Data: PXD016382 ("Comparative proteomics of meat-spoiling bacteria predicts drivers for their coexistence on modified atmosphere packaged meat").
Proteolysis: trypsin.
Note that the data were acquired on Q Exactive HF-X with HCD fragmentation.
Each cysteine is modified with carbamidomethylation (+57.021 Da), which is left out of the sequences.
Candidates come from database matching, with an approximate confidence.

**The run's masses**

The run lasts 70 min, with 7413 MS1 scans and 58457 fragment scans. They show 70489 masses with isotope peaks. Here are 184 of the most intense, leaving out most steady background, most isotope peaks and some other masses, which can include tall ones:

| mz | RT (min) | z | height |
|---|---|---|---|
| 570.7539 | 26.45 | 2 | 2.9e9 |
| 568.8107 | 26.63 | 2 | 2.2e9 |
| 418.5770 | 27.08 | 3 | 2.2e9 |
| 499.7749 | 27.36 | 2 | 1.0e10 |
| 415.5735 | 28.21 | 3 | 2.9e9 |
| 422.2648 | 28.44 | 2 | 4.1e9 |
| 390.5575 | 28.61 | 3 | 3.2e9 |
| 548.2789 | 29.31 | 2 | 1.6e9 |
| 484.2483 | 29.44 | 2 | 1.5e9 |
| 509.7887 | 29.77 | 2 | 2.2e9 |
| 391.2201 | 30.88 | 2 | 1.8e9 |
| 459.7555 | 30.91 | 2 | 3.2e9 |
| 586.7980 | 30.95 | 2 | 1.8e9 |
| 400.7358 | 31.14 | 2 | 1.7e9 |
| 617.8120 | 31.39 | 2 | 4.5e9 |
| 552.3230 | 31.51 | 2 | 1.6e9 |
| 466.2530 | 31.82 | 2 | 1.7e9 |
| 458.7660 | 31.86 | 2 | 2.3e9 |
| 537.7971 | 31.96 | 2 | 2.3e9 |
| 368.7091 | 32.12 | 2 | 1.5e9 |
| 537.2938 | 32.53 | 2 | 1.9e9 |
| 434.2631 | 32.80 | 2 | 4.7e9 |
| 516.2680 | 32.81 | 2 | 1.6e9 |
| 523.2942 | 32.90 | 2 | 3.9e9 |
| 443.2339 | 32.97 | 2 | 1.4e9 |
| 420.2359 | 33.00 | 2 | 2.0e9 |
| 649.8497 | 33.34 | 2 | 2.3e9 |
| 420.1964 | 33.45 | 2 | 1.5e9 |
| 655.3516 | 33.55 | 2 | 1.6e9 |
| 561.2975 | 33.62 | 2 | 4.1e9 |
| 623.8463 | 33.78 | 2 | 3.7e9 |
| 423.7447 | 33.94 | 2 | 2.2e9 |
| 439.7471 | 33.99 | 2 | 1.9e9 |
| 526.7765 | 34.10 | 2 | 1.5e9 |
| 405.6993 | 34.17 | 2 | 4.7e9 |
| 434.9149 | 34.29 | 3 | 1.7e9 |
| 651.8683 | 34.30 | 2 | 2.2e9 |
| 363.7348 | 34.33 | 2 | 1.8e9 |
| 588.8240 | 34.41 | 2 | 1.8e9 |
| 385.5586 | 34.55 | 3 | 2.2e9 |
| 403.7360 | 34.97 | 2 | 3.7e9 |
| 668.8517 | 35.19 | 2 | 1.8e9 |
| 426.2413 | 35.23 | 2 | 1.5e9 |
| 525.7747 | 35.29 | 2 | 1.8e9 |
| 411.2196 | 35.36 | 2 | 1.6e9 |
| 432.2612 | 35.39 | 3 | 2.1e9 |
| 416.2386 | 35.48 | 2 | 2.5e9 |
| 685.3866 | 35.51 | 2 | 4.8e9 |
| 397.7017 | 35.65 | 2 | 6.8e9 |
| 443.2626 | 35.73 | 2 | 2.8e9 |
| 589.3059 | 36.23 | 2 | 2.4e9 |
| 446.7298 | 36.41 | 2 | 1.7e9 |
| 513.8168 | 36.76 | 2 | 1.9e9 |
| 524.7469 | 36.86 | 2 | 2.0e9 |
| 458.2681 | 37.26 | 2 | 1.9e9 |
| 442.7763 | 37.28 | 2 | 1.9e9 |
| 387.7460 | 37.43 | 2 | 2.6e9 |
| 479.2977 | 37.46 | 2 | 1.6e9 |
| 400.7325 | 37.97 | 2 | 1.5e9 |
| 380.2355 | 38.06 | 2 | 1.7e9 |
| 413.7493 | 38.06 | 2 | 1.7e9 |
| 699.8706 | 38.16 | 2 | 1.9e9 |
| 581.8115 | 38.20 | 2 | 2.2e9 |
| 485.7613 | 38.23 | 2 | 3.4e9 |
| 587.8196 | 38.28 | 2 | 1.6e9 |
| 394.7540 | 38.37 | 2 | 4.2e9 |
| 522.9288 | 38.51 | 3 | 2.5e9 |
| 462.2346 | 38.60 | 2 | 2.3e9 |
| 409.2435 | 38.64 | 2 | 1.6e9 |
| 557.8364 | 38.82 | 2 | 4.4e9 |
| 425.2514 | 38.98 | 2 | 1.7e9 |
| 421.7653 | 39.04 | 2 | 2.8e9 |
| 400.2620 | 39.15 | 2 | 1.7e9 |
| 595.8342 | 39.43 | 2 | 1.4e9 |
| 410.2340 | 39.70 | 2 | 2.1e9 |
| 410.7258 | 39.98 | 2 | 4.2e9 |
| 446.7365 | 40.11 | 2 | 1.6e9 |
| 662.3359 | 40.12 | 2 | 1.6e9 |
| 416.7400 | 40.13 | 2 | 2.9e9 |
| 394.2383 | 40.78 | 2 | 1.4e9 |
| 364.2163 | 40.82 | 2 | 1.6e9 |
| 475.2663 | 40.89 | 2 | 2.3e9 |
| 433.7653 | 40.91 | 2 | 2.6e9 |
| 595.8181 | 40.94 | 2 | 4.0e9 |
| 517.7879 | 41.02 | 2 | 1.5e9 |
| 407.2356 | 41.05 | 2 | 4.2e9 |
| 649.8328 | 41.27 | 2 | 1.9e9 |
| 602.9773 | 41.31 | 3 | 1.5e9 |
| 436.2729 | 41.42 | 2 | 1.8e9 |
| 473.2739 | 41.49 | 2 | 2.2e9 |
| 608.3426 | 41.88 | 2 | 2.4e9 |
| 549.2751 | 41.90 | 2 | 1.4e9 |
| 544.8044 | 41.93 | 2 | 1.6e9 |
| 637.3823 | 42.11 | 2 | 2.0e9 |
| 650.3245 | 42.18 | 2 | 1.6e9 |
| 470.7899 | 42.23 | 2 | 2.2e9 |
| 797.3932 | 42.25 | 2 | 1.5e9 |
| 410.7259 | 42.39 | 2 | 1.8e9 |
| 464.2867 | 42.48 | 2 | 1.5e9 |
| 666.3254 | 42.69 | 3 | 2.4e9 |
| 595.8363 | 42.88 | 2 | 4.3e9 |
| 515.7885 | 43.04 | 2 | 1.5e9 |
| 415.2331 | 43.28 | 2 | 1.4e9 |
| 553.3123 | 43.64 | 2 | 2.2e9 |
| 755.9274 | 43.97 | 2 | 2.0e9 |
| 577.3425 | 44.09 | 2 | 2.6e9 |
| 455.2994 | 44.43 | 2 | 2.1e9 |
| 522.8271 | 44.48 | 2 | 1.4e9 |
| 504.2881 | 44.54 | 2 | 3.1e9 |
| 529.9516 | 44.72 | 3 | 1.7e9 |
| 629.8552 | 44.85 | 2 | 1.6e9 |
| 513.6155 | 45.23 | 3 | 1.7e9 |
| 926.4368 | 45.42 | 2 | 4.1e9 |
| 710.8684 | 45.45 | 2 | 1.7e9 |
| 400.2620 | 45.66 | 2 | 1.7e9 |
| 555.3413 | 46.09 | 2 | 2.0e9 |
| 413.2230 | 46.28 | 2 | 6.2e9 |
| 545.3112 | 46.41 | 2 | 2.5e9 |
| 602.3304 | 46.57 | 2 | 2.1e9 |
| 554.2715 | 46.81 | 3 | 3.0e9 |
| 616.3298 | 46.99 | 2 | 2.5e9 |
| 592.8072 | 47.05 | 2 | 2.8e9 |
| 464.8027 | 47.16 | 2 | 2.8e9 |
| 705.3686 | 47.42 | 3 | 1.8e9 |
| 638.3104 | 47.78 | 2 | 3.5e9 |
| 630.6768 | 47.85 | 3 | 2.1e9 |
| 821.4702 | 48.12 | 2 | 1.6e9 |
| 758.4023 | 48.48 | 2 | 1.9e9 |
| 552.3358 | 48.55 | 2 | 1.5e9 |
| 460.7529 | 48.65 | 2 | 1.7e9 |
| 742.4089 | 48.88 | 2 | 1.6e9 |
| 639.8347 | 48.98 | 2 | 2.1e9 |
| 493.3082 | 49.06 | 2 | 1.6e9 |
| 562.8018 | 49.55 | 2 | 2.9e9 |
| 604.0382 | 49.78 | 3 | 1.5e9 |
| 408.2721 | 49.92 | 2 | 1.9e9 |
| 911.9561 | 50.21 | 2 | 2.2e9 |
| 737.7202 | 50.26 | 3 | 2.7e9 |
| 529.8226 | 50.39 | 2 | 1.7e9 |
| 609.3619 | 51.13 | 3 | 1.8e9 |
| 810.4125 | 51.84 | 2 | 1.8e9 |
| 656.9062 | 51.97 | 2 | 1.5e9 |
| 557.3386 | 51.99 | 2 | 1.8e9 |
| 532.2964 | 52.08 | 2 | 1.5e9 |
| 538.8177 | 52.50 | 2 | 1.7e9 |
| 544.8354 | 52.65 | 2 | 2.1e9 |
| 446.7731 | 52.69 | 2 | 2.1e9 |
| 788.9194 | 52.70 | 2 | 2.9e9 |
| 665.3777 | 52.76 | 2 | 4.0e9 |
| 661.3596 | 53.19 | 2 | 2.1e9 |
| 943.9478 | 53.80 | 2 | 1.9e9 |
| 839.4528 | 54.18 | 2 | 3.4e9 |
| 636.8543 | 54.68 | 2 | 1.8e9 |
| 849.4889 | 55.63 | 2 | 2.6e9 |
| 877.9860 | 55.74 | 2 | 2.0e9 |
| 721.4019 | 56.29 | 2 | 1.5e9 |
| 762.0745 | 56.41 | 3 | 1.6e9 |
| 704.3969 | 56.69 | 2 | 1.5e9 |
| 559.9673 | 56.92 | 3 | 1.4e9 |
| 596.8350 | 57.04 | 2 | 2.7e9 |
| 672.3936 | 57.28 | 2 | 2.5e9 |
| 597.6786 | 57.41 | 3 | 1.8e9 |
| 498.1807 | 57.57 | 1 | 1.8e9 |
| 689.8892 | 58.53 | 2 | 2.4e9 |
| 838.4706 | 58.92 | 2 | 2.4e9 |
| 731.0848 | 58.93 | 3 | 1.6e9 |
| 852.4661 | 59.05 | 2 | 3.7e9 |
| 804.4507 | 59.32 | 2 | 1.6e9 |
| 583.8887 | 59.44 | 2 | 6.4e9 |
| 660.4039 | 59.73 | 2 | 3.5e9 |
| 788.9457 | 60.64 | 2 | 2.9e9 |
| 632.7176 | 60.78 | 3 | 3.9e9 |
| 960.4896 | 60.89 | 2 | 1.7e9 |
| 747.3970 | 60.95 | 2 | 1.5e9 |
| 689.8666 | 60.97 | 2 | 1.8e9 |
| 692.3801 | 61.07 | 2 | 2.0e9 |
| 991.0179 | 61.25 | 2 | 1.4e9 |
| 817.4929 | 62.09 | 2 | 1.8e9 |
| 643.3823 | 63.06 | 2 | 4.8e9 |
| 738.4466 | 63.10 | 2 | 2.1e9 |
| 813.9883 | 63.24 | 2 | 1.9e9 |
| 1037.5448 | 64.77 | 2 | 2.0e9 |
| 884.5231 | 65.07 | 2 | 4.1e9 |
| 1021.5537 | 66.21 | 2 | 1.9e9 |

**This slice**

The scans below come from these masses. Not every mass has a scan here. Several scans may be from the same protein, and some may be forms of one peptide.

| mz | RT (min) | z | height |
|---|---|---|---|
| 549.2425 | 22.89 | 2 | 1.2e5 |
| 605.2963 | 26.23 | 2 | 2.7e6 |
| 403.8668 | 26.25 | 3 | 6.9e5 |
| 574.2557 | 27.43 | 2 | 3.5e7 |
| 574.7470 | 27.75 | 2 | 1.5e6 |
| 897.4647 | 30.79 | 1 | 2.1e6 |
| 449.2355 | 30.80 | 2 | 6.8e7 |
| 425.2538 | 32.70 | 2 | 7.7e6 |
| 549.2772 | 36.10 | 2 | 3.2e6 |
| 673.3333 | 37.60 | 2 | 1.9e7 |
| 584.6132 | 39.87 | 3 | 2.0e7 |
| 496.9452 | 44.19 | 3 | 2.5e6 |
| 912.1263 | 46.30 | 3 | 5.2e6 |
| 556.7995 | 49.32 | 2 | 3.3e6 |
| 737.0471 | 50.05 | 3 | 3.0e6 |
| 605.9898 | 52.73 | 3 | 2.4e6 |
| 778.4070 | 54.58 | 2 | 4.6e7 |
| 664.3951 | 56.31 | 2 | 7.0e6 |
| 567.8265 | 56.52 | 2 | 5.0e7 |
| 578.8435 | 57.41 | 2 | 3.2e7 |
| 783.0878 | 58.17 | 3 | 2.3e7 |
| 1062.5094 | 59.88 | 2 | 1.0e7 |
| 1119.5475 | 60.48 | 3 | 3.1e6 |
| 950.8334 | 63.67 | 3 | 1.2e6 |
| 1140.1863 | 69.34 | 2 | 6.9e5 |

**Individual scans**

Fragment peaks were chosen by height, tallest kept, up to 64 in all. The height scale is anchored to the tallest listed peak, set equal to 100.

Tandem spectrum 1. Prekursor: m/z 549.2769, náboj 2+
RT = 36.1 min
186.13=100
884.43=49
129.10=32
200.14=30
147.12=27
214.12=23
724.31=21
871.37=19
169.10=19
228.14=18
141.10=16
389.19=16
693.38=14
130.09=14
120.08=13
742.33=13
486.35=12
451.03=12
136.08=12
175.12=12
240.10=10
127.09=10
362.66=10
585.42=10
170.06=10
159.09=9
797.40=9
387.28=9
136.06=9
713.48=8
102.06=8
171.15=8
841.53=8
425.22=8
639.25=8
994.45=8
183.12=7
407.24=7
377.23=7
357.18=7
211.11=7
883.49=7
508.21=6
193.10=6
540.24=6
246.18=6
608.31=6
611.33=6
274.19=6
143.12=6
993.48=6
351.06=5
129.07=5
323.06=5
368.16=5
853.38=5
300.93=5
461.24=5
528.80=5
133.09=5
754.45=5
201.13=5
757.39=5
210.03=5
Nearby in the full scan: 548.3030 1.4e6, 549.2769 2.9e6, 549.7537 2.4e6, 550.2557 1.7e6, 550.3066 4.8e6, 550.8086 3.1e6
What it could be:
- NVSGEYAMVK: near certain, 99%
Labelled peaks: 102.06 immonium E | 129.10 y1-H2O | 130.09 y1-NH3 | 136.08 immonium Y | 147.12 y1 | 186.13 a2 | 214.12 b2 | 246.18 y2 | 377.23 y3 | 611.33 y5 | 797.40 y7 | 884.43 y8

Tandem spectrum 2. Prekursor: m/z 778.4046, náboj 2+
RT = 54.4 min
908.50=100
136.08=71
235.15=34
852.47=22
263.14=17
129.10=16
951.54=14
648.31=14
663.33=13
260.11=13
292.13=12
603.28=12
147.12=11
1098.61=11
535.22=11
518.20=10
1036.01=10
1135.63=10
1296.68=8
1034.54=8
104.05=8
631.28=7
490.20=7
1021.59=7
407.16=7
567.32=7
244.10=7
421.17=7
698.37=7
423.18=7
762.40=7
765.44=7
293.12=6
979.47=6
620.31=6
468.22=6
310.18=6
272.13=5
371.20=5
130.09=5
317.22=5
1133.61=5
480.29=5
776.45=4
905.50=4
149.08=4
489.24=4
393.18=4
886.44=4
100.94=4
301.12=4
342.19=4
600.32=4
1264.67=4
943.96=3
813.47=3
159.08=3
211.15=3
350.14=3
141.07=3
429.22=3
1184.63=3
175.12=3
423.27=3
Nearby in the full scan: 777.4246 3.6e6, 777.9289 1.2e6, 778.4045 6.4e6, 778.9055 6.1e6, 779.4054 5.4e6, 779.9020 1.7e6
What it could be:
- AGYENIPIMSYAVK: near certain, 99%
Labelled peaks: 104.05 immonium M | 129.10 y1-H2O | 130.09 y1-NH3 | 136.08 immonium Y | 147.12 y1 | 211.15 internal IP | 244.10 internal EN | 292.13 b3 | 293.12 internal YE | 317.22 y3 | 342.19 internal PIM | 350.14 internal GYE | 393.18 a4 | 407.16 internal YEN | 421.17 b4 | 429.22 internal PIMS | 480.29 y4 | 518.20 b5-NH3 | 535.22 b5 | 567.32 y5 | 631.28 b6-NH3 | 648.31 b6 | 663.33 internal PIMSYA | 698.37 y6 | 908.50 y8 | 1021.59 y9 | 1135.63 y10 | 1264.67 y11
Likely interfering peptide: SADGQFVSGGSILYR/2 at m/z 778.90, with 159.08 b2 | 175.12 y1 | 765.44 y7 | 852.47 y8 | 951.54 y9 | 1098.61 y10

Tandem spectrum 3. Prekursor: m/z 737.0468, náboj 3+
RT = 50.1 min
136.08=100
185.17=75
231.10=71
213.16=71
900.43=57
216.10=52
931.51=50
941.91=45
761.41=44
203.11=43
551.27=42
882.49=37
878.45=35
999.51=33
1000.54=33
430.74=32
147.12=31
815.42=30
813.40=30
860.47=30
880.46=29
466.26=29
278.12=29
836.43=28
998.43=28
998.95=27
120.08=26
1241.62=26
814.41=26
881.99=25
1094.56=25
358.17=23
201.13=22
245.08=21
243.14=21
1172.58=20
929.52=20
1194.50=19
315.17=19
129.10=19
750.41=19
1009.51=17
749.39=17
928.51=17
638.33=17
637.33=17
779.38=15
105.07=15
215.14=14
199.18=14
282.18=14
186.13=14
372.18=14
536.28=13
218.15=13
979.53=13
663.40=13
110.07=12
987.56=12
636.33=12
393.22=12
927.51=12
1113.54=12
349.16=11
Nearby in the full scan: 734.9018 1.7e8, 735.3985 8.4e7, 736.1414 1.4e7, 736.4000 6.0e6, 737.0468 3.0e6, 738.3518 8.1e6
What it could be:
- NAHDLPIVAYNVSGEYAM(+15.99)VK picked at isotope +2: very likely, 90%
Labelled peaks: 110.07 immonium H | 129.10 y1-H2O | 136.08 immonium Y | 147.12 y1 | 349.16 internal AYN | 393.22 y3 | 430.74 b8^2+ | 466.26 b9^2+ | 551.27 b5 | 749.39 y7-CH4SO | 761.41 b7 | 813.40 y7 | 836.43 y8-CH4SO | 860.47 b8 | 900.43 y8 | 931.51 b9 | 1113.54 y10

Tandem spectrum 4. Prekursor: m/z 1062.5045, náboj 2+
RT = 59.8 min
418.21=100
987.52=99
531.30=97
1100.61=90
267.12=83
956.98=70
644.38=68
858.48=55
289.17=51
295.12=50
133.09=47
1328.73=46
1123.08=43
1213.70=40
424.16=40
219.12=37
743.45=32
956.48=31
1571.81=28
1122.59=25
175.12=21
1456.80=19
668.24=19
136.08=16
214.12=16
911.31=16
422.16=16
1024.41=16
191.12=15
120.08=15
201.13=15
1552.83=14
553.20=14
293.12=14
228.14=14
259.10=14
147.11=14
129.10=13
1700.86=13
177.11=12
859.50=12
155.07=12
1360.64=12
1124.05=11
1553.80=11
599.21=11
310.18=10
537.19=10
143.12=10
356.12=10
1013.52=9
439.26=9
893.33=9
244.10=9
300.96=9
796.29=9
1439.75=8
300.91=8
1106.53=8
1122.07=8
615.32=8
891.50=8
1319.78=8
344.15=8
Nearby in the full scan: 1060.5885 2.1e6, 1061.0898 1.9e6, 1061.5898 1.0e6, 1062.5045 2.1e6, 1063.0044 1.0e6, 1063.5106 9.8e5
What it could be:
- MYEEDQDLLEDVIIENR: very likely, 90%
Labelled peaks: 136.08 immonium Y | 175.12 y1 | 244.10 internal DQ | 259.10 internal EE | 267.12 a2 | 289.17 y2 | 293.12 internal YE | 295.12 b2 | 344.15 internal EDV | 418.21 y3 | 422.16 internal YEE | 424.16 b3 | 531.30 y4 | 537.19 internal YEED | 553.20 b4 | 644.38 y5 | 668.24 b5 | 743.45 y6 | 796.29 b6 | 858.48 y7 | 987.52 y8 | 1024.41 b8 | 1100.61 y9 | 1213.70 y10 | 1328.73 y11 | 1439.75 y12-NH3 | 1456.80 y12 | 1553.80 y13-H2O | 1571.81 y13 | 1700.86 y14

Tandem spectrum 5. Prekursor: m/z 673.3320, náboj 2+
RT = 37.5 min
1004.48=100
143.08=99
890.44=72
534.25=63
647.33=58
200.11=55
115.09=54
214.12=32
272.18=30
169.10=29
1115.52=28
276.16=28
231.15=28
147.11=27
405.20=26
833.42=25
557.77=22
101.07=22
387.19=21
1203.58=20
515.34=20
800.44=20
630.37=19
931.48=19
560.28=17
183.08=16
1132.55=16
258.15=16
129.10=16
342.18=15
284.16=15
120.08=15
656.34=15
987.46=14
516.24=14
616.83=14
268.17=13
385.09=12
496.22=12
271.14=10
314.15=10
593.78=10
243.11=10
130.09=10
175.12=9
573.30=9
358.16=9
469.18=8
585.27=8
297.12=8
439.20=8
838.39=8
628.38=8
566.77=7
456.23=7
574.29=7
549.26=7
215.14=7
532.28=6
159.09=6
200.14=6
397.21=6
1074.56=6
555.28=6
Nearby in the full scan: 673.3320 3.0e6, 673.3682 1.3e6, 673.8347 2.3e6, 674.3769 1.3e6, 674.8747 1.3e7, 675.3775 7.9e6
What it could be:
- AAAQNGWIEEEK: near certain, 99%
Labelled peaks: 101.07 immonium Q | 115.09 a2 | 129.10 y1-H2O | 130.09 y1-NH3 | 143.08 b2 | 147.11 y1 | 159.09 immonium W | 200.11 internal AQ | 214.12 b3 | 243.11 internal QN | 258.15 y2-H2O | 271.14 internal AAQ | 276.16 y2 | 314.15 internal AQN | 342.18 b4 | 358.16 internal NGW | 387.19 y3-H2O | 405.20 y3 | 439.20 b5-NH3 | 456.23 b5 | 496.22 b6-NH3 | 516.24 y4-H2O | 534.25 y4 | 557.77 y9-H2O^2+ | 566.77 y9^2+ | 593.78 y10-NH3^2+ | 647.33 y5 | 833.42 y6 | 890.44 y7 | 987.46 y8-NH3 | 1004.48 y8 | 1115.52 y9-NH3 | 1132.55 y9 | 1203.58 y10

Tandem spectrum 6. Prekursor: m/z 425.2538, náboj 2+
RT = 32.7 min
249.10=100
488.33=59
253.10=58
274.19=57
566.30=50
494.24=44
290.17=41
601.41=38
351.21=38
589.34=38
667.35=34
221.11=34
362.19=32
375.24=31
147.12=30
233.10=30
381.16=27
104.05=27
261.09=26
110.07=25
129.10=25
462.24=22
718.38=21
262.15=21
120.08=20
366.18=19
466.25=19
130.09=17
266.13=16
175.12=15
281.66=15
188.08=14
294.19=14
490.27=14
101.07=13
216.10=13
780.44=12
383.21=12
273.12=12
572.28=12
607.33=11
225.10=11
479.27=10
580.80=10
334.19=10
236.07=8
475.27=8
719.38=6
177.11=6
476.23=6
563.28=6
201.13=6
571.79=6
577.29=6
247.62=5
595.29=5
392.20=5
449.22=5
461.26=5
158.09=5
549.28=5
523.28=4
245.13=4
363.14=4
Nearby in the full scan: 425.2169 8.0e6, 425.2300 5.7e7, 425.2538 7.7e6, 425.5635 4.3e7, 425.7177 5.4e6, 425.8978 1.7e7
What it could be: unknown

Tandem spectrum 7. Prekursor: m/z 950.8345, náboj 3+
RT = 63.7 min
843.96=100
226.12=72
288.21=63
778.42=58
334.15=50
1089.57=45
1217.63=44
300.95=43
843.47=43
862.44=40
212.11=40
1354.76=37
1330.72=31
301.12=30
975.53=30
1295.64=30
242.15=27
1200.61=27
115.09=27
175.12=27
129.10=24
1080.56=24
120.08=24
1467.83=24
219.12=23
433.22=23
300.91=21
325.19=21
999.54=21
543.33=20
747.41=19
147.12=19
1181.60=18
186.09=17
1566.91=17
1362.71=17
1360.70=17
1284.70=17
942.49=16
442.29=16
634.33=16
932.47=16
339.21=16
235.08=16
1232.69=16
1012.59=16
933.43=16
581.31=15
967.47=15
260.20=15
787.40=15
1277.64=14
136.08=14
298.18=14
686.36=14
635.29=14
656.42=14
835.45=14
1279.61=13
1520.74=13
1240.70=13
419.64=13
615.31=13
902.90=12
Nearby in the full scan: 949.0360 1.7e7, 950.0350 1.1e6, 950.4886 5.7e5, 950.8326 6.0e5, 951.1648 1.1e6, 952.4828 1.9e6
What it could be:
- ANDYFDKLLTNPQIQNLDIENMLK: near certain, 99%
Labelled peaks: 120.08 immonium F | 129.10 y1-H2O | 136.08 immonium Y | 147.12 y1 | 186.09 b2 | 260.20 y2 | 301.12 b3 | 339.21 internal PQI | 581.31 internal PQIQN | 634.33 y5 | 747.41 y6 | 778.42 y13^2+ | 835.45 y14^2+ | 862.44 y7 | 967.47 b8 | 975.53 y8 | 1080.56 b9 | 1089.57 y9 | 1181.60 b10 | 1200.61 y10-NH3 | 1217.63 y10 | 1277.64 b11-H2O | 1295.64 b11 | 1330.72 y11 | 1520.74 b13

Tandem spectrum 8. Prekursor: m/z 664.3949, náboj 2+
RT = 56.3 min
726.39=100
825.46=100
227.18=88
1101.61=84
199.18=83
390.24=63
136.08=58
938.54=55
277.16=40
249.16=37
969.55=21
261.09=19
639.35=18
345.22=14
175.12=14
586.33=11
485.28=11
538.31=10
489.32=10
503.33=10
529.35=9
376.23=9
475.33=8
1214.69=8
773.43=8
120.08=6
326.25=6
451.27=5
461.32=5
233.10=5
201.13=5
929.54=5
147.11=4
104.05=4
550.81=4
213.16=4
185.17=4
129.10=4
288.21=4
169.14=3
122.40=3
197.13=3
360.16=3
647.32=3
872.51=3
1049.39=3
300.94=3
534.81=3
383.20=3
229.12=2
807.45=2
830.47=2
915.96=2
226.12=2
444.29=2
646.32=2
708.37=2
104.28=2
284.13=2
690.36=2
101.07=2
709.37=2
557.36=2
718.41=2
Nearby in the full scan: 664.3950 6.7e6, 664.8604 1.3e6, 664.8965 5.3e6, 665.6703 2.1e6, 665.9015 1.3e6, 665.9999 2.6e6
What it could be:
- ILYLVSTSYLR: near certain, 99%
Labelled peaks: 136.08 immonium Y | 175.12 y1 | 185.17 internal LV-CO | 199.18 a2 | 213.16 internal LV | 227.18 b2 | 249.16 internal LY-CO | 277.16 internal LY | 288.21 y2 | 376.23 internal YLV | 390.24 b3 | 451.27 y3 | 475.33 a4 | 489.32 internal LYLV | 503.33 b4 | 538.31 y4 | 639.35 y5 | 708.37 y6-H2O | 709.37 y6-NH3 | 726.39 y6 | 807.45 y7-H2O | 825.46 y7 | 938.54 y8 | 1101.61 y9 | 1214.69 y10

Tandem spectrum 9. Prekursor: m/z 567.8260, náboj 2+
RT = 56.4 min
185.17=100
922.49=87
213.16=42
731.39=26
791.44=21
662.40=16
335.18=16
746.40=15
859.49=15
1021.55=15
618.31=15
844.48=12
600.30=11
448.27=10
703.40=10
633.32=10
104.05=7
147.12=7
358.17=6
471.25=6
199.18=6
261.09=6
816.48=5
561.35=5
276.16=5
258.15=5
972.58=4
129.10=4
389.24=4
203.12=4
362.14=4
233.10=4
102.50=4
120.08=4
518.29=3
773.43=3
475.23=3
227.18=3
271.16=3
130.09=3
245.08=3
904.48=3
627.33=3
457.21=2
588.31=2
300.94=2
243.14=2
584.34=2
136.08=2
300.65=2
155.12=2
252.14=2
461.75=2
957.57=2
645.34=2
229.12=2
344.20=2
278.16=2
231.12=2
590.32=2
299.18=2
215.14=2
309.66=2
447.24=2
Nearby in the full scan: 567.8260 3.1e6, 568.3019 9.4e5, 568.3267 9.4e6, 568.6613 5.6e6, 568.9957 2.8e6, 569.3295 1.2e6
What it could be:
- IVMETLLGMK: near certain, 99%
Labelled peaks: 104.05 immonium M | 129.10 y1-H2O | 130.09 y1-NH3 | 147.12 y1 | 185.17 a2 | 199.18 internal LL-CO | 203.12 internal VM-CO | 213.16 b2 | 215.14 internal TL | 227.18 internal LL | 231.12 internal VM | 233.10 internal ME-CO | 261.09 internal ME | 278.16 y2 | 335.18 y3 | 344.20 b3 | 362.14 internal MET | 448.27 y4 | 461.75 y8^2+ | 475.23 internal METL | 561.35 y5 | 662.40 y6 | 773.43 y7-H2O | 791.44 y7 | 904.48 y8-H2O | 922.49 y8 | 1021.55 y9
Likely interfering peptide: RNPYSIILLDEIEK/3 at m/z 568.33, with 271.16 b2 | 276.16 y2 | 389.24 y3 | 518.29 y4 | 618.31 b5 | 633.32 y5 | 731.39 b6 | 746.40 y6 | 844.48 b7 | 859.49 y7 | 957.57 b8 | 972.58 y8

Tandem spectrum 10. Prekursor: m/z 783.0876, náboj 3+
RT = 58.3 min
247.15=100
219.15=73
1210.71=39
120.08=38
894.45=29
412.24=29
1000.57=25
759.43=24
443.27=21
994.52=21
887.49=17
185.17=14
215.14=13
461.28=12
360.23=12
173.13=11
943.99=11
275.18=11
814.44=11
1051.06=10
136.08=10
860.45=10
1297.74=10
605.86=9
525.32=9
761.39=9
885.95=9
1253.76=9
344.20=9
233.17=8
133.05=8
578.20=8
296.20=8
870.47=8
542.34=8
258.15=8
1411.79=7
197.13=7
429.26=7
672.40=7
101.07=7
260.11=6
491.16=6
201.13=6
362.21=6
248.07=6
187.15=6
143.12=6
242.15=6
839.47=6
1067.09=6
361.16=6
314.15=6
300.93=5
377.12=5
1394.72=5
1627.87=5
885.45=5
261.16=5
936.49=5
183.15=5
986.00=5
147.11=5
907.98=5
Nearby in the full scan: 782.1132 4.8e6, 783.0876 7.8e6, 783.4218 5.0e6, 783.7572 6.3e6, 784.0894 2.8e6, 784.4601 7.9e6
What it could be:
- VFITVCSENSPILQSFIHQK: near certain, 99%
Labelled peaks: 101.07 immonium Q | 120.08 immonium F | 133.05 immonium C(cam) | 147.11 y1 | 173.13 internal TV-CO | 187.15 internal IT-CO | 197.13 internal IT-H2O | 201.13 internal TV | 215.14 internal IT | 219.15 a2 | 233.17 internal FI-CO | 242.15 internal LQ | 247.15 b2 | 248.07 internal CS | 258.15 y2-NH3 | 260.11 internal VC | 261.16 internal FI | 275.18 y2 | 344.20 internal FIT-H2O | 360.23 b3 | 361.16 internal TVC | 362.21 internal FIT | 377.12 internal CSE | 412.24 y3 | 443.27 b4-H2O | 461.28 b4 | 491.16 internal CSEN | 525.32 y4 | 542.34 b5-H2O | 605.86 y10^2+ | 672.40 y5 | 759.43 y6 | 814.44 y14^2+ | 870.47 y7-NH3 | 885.45 y15-H2O^2+ | 885.95 y15-NH3^2+ | 887.49 y7 | 894.45 y15^2+ | 943.99 y16^2+ | 986.00 y17-NH3^2+ | 994.52 y17^2+ | 1000.57 y8 | 1051.06 y18^2+ | 1210.71 y10 | 1297.74 y11 | 1411.79 y12 | 1627.87 y14

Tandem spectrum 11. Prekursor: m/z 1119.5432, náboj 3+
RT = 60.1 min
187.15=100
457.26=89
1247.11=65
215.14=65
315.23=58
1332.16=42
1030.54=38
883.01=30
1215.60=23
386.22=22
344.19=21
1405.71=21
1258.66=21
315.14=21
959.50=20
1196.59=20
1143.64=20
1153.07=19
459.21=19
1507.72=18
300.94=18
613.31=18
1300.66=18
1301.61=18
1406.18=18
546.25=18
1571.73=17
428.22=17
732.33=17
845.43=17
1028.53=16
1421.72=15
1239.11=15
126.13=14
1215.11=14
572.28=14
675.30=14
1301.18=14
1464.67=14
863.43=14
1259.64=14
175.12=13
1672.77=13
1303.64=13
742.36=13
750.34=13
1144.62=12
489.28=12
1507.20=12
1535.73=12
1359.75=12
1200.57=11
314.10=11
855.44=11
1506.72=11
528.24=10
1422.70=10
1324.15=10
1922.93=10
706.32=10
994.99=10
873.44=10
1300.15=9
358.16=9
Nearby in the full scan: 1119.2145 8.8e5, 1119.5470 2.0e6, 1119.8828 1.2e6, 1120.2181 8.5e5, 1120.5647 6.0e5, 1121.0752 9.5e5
What it could be: no reliable match

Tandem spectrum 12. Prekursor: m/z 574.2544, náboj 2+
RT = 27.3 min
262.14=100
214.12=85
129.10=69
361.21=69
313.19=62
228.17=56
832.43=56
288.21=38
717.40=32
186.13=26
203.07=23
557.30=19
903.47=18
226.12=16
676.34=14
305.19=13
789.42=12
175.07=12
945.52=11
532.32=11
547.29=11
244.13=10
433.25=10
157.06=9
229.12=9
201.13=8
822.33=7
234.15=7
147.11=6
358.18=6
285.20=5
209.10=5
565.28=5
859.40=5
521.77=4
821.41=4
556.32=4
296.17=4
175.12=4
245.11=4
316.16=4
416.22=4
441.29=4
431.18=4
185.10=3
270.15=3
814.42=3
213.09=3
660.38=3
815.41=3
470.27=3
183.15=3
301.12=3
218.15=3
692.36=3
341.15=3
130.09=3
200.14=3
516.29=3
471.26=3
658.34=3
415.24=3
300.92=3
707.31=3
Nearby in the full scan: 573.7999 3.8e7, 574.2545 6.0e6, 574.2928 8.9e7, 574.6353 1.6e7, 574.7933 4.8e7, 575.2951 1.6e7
What it could be:
- DPLDNDESSR: very likely, 90%
Labelled peaks: 175.12 y1 | 185.10 a2 | 213.09 b2 | 707.31 y6 | 822.33 y7

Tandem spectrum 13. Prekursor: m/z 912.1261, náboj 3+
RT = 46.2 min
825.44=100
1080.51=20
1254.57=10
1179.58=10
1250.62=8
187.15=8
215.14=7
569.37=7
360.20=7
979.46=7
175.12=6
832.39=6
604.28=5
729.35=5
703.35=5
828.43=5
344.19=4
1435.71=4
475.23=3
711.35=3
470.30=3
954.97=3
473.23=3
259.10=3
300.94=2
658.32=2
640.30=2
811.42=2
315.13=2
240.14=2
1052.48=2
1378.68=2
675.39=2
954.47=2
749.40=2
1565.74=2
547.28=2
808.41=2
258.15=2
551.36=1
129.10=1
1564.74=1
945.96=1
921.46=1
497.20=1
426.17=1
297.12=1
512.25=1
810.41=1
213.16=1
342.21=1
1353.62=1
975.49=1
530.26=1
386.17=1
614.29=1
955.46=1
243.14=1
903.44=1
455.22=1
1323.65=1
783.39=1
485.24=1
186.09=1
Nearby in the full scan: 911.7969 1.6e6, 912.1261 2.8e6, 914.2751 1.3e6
What it could be: not identified

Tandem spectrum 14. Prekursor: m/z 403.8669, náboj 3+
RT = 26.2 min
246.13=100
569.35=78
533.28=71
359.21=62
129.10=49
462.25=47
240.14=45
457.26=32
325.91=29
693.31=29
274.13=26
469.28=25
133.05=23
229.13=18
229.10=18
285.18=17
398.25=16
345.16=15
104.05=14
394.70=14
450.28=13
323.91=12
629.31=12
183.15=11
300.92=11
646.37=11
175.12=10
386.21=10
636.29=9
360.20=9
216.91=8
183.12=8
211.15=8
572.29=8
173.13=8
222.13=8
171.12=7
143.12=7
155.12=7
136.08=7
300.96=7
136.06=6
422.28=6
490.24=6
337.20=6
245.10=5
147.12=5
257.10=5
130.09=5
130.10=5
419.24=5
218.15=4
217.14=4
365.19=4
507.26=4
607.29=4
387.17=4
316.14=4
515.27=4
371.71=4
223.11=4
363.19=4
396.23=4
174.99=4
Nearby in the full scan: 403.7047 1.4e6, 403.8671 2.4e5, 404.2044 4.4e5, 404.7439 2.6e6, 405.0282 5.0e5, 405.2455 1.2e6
What it could be:
- KSYQMDPANR: very likely, 90%
Labelled peaks: 104.05 immonium M | 136.08 immonium Y | 175.12 y1 | 229.13 y4^2+ | 360.20 y3 | 457.26 y4 | 490.24 b4-NH3 | 507.26 b4 | 572.29 y5

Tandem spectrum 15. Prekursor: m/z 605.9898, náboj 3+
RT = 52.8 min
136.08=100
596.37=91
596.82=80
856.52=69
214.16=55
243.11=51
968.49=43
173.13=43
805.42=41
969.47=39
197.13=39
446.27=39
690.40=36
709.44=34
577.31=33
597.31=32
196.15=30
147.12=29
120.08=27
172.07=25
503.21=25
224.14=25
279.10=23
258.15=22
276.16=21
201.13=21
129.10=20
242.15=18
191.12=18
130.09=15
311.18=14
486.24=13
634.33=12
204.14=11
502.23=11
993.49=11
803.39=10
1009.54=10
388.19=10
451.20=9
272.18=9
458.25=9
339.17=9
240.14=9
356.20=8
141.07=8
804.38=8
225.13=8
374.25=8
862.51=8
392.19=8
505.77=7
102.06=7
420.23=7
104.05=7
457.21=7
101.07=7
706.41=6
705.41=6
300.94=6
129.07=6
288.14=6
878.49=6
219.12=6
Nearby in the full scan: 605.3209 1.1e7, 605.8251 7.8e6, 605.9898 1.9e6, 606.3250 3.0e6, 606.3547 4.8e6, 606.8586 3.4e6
What it could be:
- SM(+15.99)KNKQLYDLMGIEK picked at isotope +2: near certain, 98%
Labelled peaks: 101.07 immonium Q | 102.06 immonium E | 104.05 immonium M | 129.10 y1-H2O | 130.09 y1-NH3 | 136.08 immonium Y | 147.12 y1 | 258.15 y2-H2O | 276.16 y2 | 392.19 internal LYD | 446.27 y4 | 577.31 y5 | 690.40 y6 | 805.42 y7 | 968.49 y8

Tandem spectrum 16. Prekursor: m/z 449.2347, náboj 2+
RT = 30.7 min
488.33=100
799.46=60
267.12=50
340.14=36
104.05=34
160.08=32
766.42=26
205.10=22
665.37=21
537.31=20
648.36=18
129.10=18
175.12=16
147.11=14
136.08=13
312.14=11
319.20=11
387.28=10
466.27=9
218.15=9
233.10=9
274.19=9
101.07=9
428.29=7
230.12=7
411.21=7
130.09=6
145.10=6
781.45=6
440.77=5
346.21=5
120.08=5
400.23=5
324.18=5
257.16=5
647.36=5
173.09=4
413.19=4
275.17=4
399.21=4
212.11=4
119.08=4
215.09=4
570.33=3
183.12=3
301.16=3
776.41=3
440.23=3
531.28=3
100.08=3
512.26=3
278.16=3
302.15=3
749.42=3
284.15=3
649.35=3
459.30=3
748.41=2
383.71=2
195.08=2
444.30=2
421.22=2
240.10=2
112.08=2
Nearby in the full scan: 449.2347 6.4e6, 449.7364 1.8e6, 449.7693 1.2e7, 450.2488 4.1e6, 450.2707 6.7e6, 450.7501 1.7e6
What it could be:
- MTQAFTAK: near certain, 99%
Labelled peaks: 101.07 immonium Q | 104.05 immonium M | 120.08 immonium F | 129.10 y1-H2O | 130.09 y1-NH3 | 147.11 y1 | 205.10 a2 | 215.09 b2-H2O | 218.15 y2 | 233.10 b2 | 301.16 internal TQA | 319.20 y3 | 324.18 y6-H2O^2+ | 383.71 y7^2+ | 440.23 precursor-H2O^2+ | 466.27 y4 | 537.31 y5 | 647.36 y6-H2O | 665.37 y6 | 748.41 y7-H2O | 766.42 y7

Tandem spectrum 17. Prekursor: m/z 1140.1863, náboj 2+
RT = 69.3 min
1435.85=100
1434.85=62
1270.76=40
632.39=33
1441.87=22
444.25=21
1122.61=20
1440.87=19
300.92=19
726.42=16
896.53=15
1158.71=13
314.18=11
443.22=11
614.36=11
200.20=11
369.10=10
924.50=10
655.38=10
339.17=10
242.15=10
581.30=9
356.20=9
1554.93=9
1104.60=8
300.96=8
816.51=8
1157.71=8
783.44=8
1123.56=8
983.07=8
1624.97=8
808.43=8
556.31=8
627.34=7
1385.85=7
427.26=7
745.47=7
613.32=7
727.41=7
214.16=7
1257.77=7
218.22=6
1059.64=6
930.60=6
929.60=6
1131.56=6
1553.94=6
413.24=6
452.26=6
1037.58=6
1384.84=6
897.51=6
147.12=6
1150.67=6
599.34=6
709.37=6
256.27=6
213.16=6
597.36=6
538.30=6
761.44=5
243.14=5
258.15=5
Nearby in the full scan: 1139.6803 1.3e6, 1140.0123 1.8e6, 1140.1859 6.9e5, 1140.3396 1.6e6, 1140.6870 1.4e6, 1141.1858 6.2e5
What it could be:
- ELAEIVALGIPSVILFGLPAEK: near certain, 98%
Labelled peaks: 147.12 y1 | 242.15 internal ALG | 243.14 b2 | 258.15 y2-H2O | 314.18 b3 | 413.24 internal AEIV | 427.26 internal LAEI | 443.22 b4 | 444.25 y4 | 538.30 b5-H2O | 556.31 b5 | 614.36 y6 | 655.38 b6 | 726.42 b7 | 761.44 y7 | 896.53 b9 | 1270.76 y12 | 1440.87 y14 | 1441.87 y14 13C | 1553.94 y15 | 1624.97 y16

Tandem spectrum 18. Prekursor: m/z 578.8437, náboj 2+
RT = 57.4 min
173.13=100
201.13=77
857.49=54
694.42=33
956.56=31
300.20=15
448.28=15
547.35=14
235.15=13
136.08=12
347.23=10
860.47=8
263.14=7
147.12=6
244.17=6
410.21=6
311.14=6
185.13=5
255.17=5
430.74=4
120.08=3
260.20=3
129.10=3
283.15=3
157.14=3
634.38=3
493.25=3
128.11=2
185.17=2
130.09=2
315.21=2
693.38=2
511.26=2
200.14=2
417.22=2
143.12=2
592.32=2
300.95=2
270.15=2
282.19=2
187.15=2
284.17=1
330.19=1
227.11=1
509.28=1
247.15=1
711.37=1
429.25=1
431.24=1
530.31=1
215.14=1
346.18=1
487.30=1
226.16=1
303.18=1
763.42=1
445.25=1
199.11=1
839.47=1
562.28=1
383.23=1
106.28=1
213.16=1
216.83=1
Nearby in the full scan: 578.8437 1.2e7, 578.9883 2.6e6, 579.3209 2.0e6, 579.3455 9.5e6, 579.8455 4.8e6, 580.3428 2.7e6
What it could be:
- SLVYFVTSLK: near certain, 99%
Labelled peaks: 120.08 immonium F | 129.10 y1-H2O | 130.09 y1-NH3 | 136.08 immonium Y | 147.12 y1 | 173.13 a2 | 185.17 internal LV-CO | 201.13 b2 | 213.16 internal LV | 235.15 internal VY-CO | 247.15 internal FV | 260.20 y2 | 263.14 internal VY | 282.19 b3-H2O | 283.15 internal YF-CO | 300.20 b3 | 311.14 internal YF | 347.23 y3 | 410.21 internal VYF | 429.25 y7^2+ | 445.25 b4-H2O | 448.28 y4 | 509.28 internal VYFV | 511.26 internal YFVT | 547.35 y5 | 592.32 b5-H2O | 694.42 y6 | 839.47 y7-H2O | 857.49 y7 | 956.56 y8
Likely interfering peptide: ALLPEFALAGR/2 at m/z 579.35, with 185.13 b2 | 303.18 y3 | 487.30 y5 | 634.38 y6 | 860.47 y8

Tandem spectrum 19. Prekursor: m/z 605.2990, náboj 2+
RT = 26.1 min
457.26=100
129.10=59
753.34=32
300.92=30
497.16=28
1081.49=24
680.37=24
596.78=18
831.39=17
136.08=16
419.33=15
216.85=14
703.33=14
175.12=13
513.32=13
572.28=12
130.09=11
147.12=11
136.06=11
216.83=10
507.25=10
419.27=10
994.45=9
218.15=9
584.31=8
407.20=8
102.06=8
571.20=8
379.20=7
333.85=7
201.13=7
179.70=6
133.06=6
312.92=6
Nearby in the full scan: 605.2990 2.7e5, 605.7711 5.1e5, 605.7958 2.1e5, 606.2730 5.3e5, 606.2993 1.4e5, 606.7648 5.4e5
Same neutral mass as scan 14, in a different charge state and at about the same time. Shared peaks include scan 14's b4, y1, y4 and y5.
What it could be:
- KSYQMDPANR: near certain, 99%
Labelled peaks: 136.08 immonium Y | 175.12 y1 | 379.20 b3 | 407.20 y7-H2O^2+ | 457.26 y4 | 507.25 b4 | 572.28 y5 | 596.78 precursor-NH3^2+ | 703.33 y6 | 753.34 b6 | 831.39 y7 | 994.45 y8 | 1081.49 y9

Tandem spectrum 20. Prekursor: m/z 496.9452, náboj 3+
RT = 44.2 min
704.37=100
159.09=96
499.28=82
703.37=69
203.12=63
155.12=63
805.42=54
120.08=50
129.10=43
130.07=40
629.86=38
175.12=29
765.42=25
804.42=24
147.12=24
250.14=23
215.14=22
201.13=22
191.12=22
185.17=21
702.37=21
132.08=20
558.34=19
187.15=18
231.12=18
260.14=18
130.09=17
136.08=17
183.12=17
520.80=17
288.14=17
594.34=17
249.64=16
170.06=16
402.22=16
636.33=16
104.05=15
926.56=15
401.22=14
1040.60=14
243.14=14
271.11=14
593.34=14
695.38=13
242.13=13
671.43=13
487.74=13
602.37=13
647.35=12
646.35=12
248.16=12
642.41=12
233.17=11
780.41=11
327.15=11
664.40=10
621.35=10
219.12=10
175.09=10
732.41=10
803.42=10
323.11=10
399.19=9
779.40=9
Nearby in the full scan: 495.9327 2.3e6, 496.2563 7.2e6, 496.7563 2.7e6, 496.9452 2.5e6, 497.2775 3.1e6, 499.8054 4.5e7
What it could be:
- VMAFNGNLERPLK: very likely, 90%
Labelled peaks: 104.05 immonium M | 120.08 immonium F | 129.10 y1-H2O | 130.09 y1-NH3 | 147.12 y1 | 203.12 a2 | 231.12 b2 | 520.80 y9^2+ | 594.34 y10^2+ | 621.35 y11-NH3^2+ | 629.86 y11^2+ | 642.41 y5 | 695.38 y12^2+ | 926.56 y8 | 1040.60 y9

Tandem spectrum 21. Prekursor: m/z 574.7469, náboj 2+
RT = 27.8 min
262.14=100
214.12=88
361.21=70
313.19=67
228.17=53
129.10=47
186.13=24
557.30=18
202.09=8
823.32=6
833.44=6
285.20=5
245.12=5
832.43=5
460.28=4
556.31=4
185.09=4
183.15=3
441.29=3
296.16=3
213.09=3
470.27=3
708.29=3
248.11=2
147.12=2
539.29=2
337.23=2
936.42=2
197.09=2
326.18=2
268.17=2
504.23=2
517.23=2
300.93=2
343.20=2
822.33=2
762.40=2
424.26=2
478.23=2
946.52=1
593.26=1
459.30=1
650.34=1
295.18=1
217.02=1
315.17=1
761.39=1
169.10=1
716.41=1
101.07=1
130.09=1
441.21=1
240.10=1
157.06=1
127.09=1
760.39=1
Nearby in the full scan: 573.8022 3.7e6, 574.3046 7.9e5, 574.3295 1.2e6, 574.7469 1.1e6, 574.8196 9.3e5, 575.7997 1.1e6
Against scan 12, the neutral mass is about 0.98 Da heavier. Shared peaks include scan 12's b2. Moved by the same mass: that scan's y6 to 708.29, y7 to 823.32.
What it could be:
- DPLDN(+0.98)DESSR: likely, 80%
Labelled peaks: 185.09 a2 | 213.09 b2 | 326.18 b3 | 441.21 b4 | 478.23 y4 | 517.23 y9^2+ | 593.26 y5 | 708.29 y6 | 823.32 y7

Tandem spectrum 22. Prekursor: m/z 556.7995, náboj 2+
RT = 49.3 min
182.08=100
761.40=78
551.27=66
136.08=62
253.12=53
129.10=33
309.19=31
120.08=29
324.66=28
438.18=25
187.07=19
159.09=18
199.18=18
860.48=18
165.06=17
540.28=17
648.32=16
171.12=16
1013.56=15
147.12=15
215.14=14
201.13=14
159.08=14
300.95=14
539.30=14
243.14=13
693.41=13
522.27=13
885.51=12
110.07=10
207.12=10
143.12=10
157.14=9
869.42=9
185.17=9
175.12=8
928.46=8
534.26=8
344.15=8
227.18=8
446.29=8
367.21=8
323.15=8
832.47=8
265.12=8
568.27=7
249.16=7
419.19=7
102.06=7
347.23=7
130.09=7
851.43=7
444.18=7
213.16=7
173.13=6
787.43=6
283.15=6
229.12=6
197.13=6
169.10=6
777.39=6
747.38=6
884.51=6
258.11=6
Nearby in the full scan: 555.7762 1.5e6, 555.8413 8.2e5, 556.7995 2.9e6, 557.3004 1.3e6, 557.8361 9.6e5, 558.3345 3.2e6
What it could be:
- NAHDLPIVAY: near certain, 99%
Labelled peaks: 110.07 immonium H | 136.08 immonium Y | 143.12 internal VA-CO | 171.12 internal VA | 182.08 y1 | 185.17 internal IV-CO | 201.13 internal DL-CO | 213.16 internal IV | 229.12 internal DL | 253.12 y2 | 323.15 b3 | 324.66 b6^2+ | 438.18 b4 | 551.27 b5 | 648.32 b6 | 761.40 b7 | 860.48 b8

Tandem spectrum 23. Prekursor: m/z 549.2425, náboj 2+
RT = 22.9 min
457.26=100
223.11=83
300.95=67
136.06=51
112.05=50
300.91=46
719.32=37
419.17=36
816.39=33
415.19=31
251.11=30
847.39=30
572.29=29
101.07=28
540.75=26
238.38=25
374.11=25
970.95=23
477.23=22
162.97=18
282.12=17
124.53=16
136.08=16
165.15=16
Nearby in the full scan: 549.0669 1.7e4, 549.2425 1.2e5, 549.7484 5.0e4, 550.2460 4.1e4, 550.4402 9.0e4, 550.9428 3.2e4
What it could be:
- SYQM(+15.99)DPANR: very likely, 90%
Labelled peaks: 101.07 immonium Q | 136.08 immonium Y | 223.11 a2 | 251.11 b2 | 415.19 y7-H2O^2+ | 457.26 y4 | 572.29 y5 | 719.32 y6 | 847.39 y7

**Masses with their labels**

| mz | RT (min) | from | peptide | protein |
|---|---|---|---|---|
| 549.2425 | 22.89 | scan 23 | SYQM(+15.99)DPANR | hemB |
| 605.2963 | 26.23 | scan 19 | KSYQMDPANR | hemB |
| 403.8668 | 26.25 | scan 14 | KSYQMDPANR | hemB |
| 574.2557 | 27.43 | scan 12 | DPLDNDESSR | Magnesium transporter (A0A1D2K7D8) |
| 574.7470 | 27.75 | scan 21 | DPLDN(+0.98)DESSR (uncertain) | Magnesium transporter (A0A1D2K7D8), if the peptide is right |
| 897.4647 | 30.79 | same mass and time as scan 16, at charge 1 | MTQAFTAK | opuAB |
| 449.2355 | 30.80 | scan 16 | MTQAFTAK | opuAB |
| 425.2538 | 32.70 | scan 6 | unassigned | - |
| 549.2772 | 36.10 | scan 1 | NVSGEYAMVK | hemB |
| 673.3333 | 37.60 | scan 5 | AAAQNGWIEEEK | hemB |
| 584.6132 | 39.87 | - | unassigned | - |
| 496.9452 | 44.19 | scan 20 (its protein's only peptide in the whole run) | VMAFNGNLERPLK | DUF1093 domain-containing protein (A0A1D2JY25) (rests on one peptide) |
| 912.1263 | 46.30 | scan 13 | unassigned | - |
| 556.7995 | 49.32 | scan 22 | NAHDLPIVAY | hemB |
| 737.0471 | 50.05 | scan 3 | NAHDLPIVAYNVSGEYAM(+15.99)VK picked at isotope +2 | hemB |
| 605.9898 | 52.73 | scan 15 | SM(+15.99)KNKQLYDLMGIEK picked at isotope +2 | Magnesium transporter (A0A1D2K7D8) |
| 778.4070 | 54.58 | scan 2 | AGYENIPIMSYAVK | hemB |
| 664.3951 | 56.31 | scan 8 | ILYLVSTSYLR | Magnesium transporter (A0A1D2K7D8) |
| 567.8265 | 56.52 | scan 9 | IVMETLLGMK | hemB |
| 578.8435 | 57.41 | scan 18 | SLVYFVTSLK | Magnesium transporter (A0A1D2K7D8) |
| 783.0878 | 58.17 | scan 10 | VFITVCSENSPILQSFIHQK | Magnesium transporter (A0A1D2K7D8) |
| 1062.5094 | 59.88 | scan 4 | MYEEDQDLLEDVIIENR | Magnesium transporter (A0A1D2K7D8) |
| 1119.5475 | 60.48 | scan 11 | unassigned | - |
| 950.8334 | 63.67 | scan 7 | ANDYFDKLLTNPQIQNLDIENMLK | Putative membrane protein containing permease domain (A0A2X0QIV9) |
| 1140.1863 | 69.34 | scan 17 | ELAEIVALGIPSVILFGLPAEK | hemB |

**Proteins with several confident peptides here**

- Scans 1, 2, 3, 5, 9, 14, 17, 19, 22 and 23: 9 peptides of Delta-aminolevulinic acid dehydratase (hemB, A0A291KIZ4). These scans cover residues 69-90, 187-200, 223-232 and 267-308 of its 330 residues.
- Scans 4, 8, 10, 12, 15 and 18: 6 peptides of Magnesium transporter (BTBSAS_30075, A0A1D2K7D8). These scans cover residues 52-61, 102-121, 137-147, 166-190 and 207-223 of its 314 residues. Scan 21 may belong here too.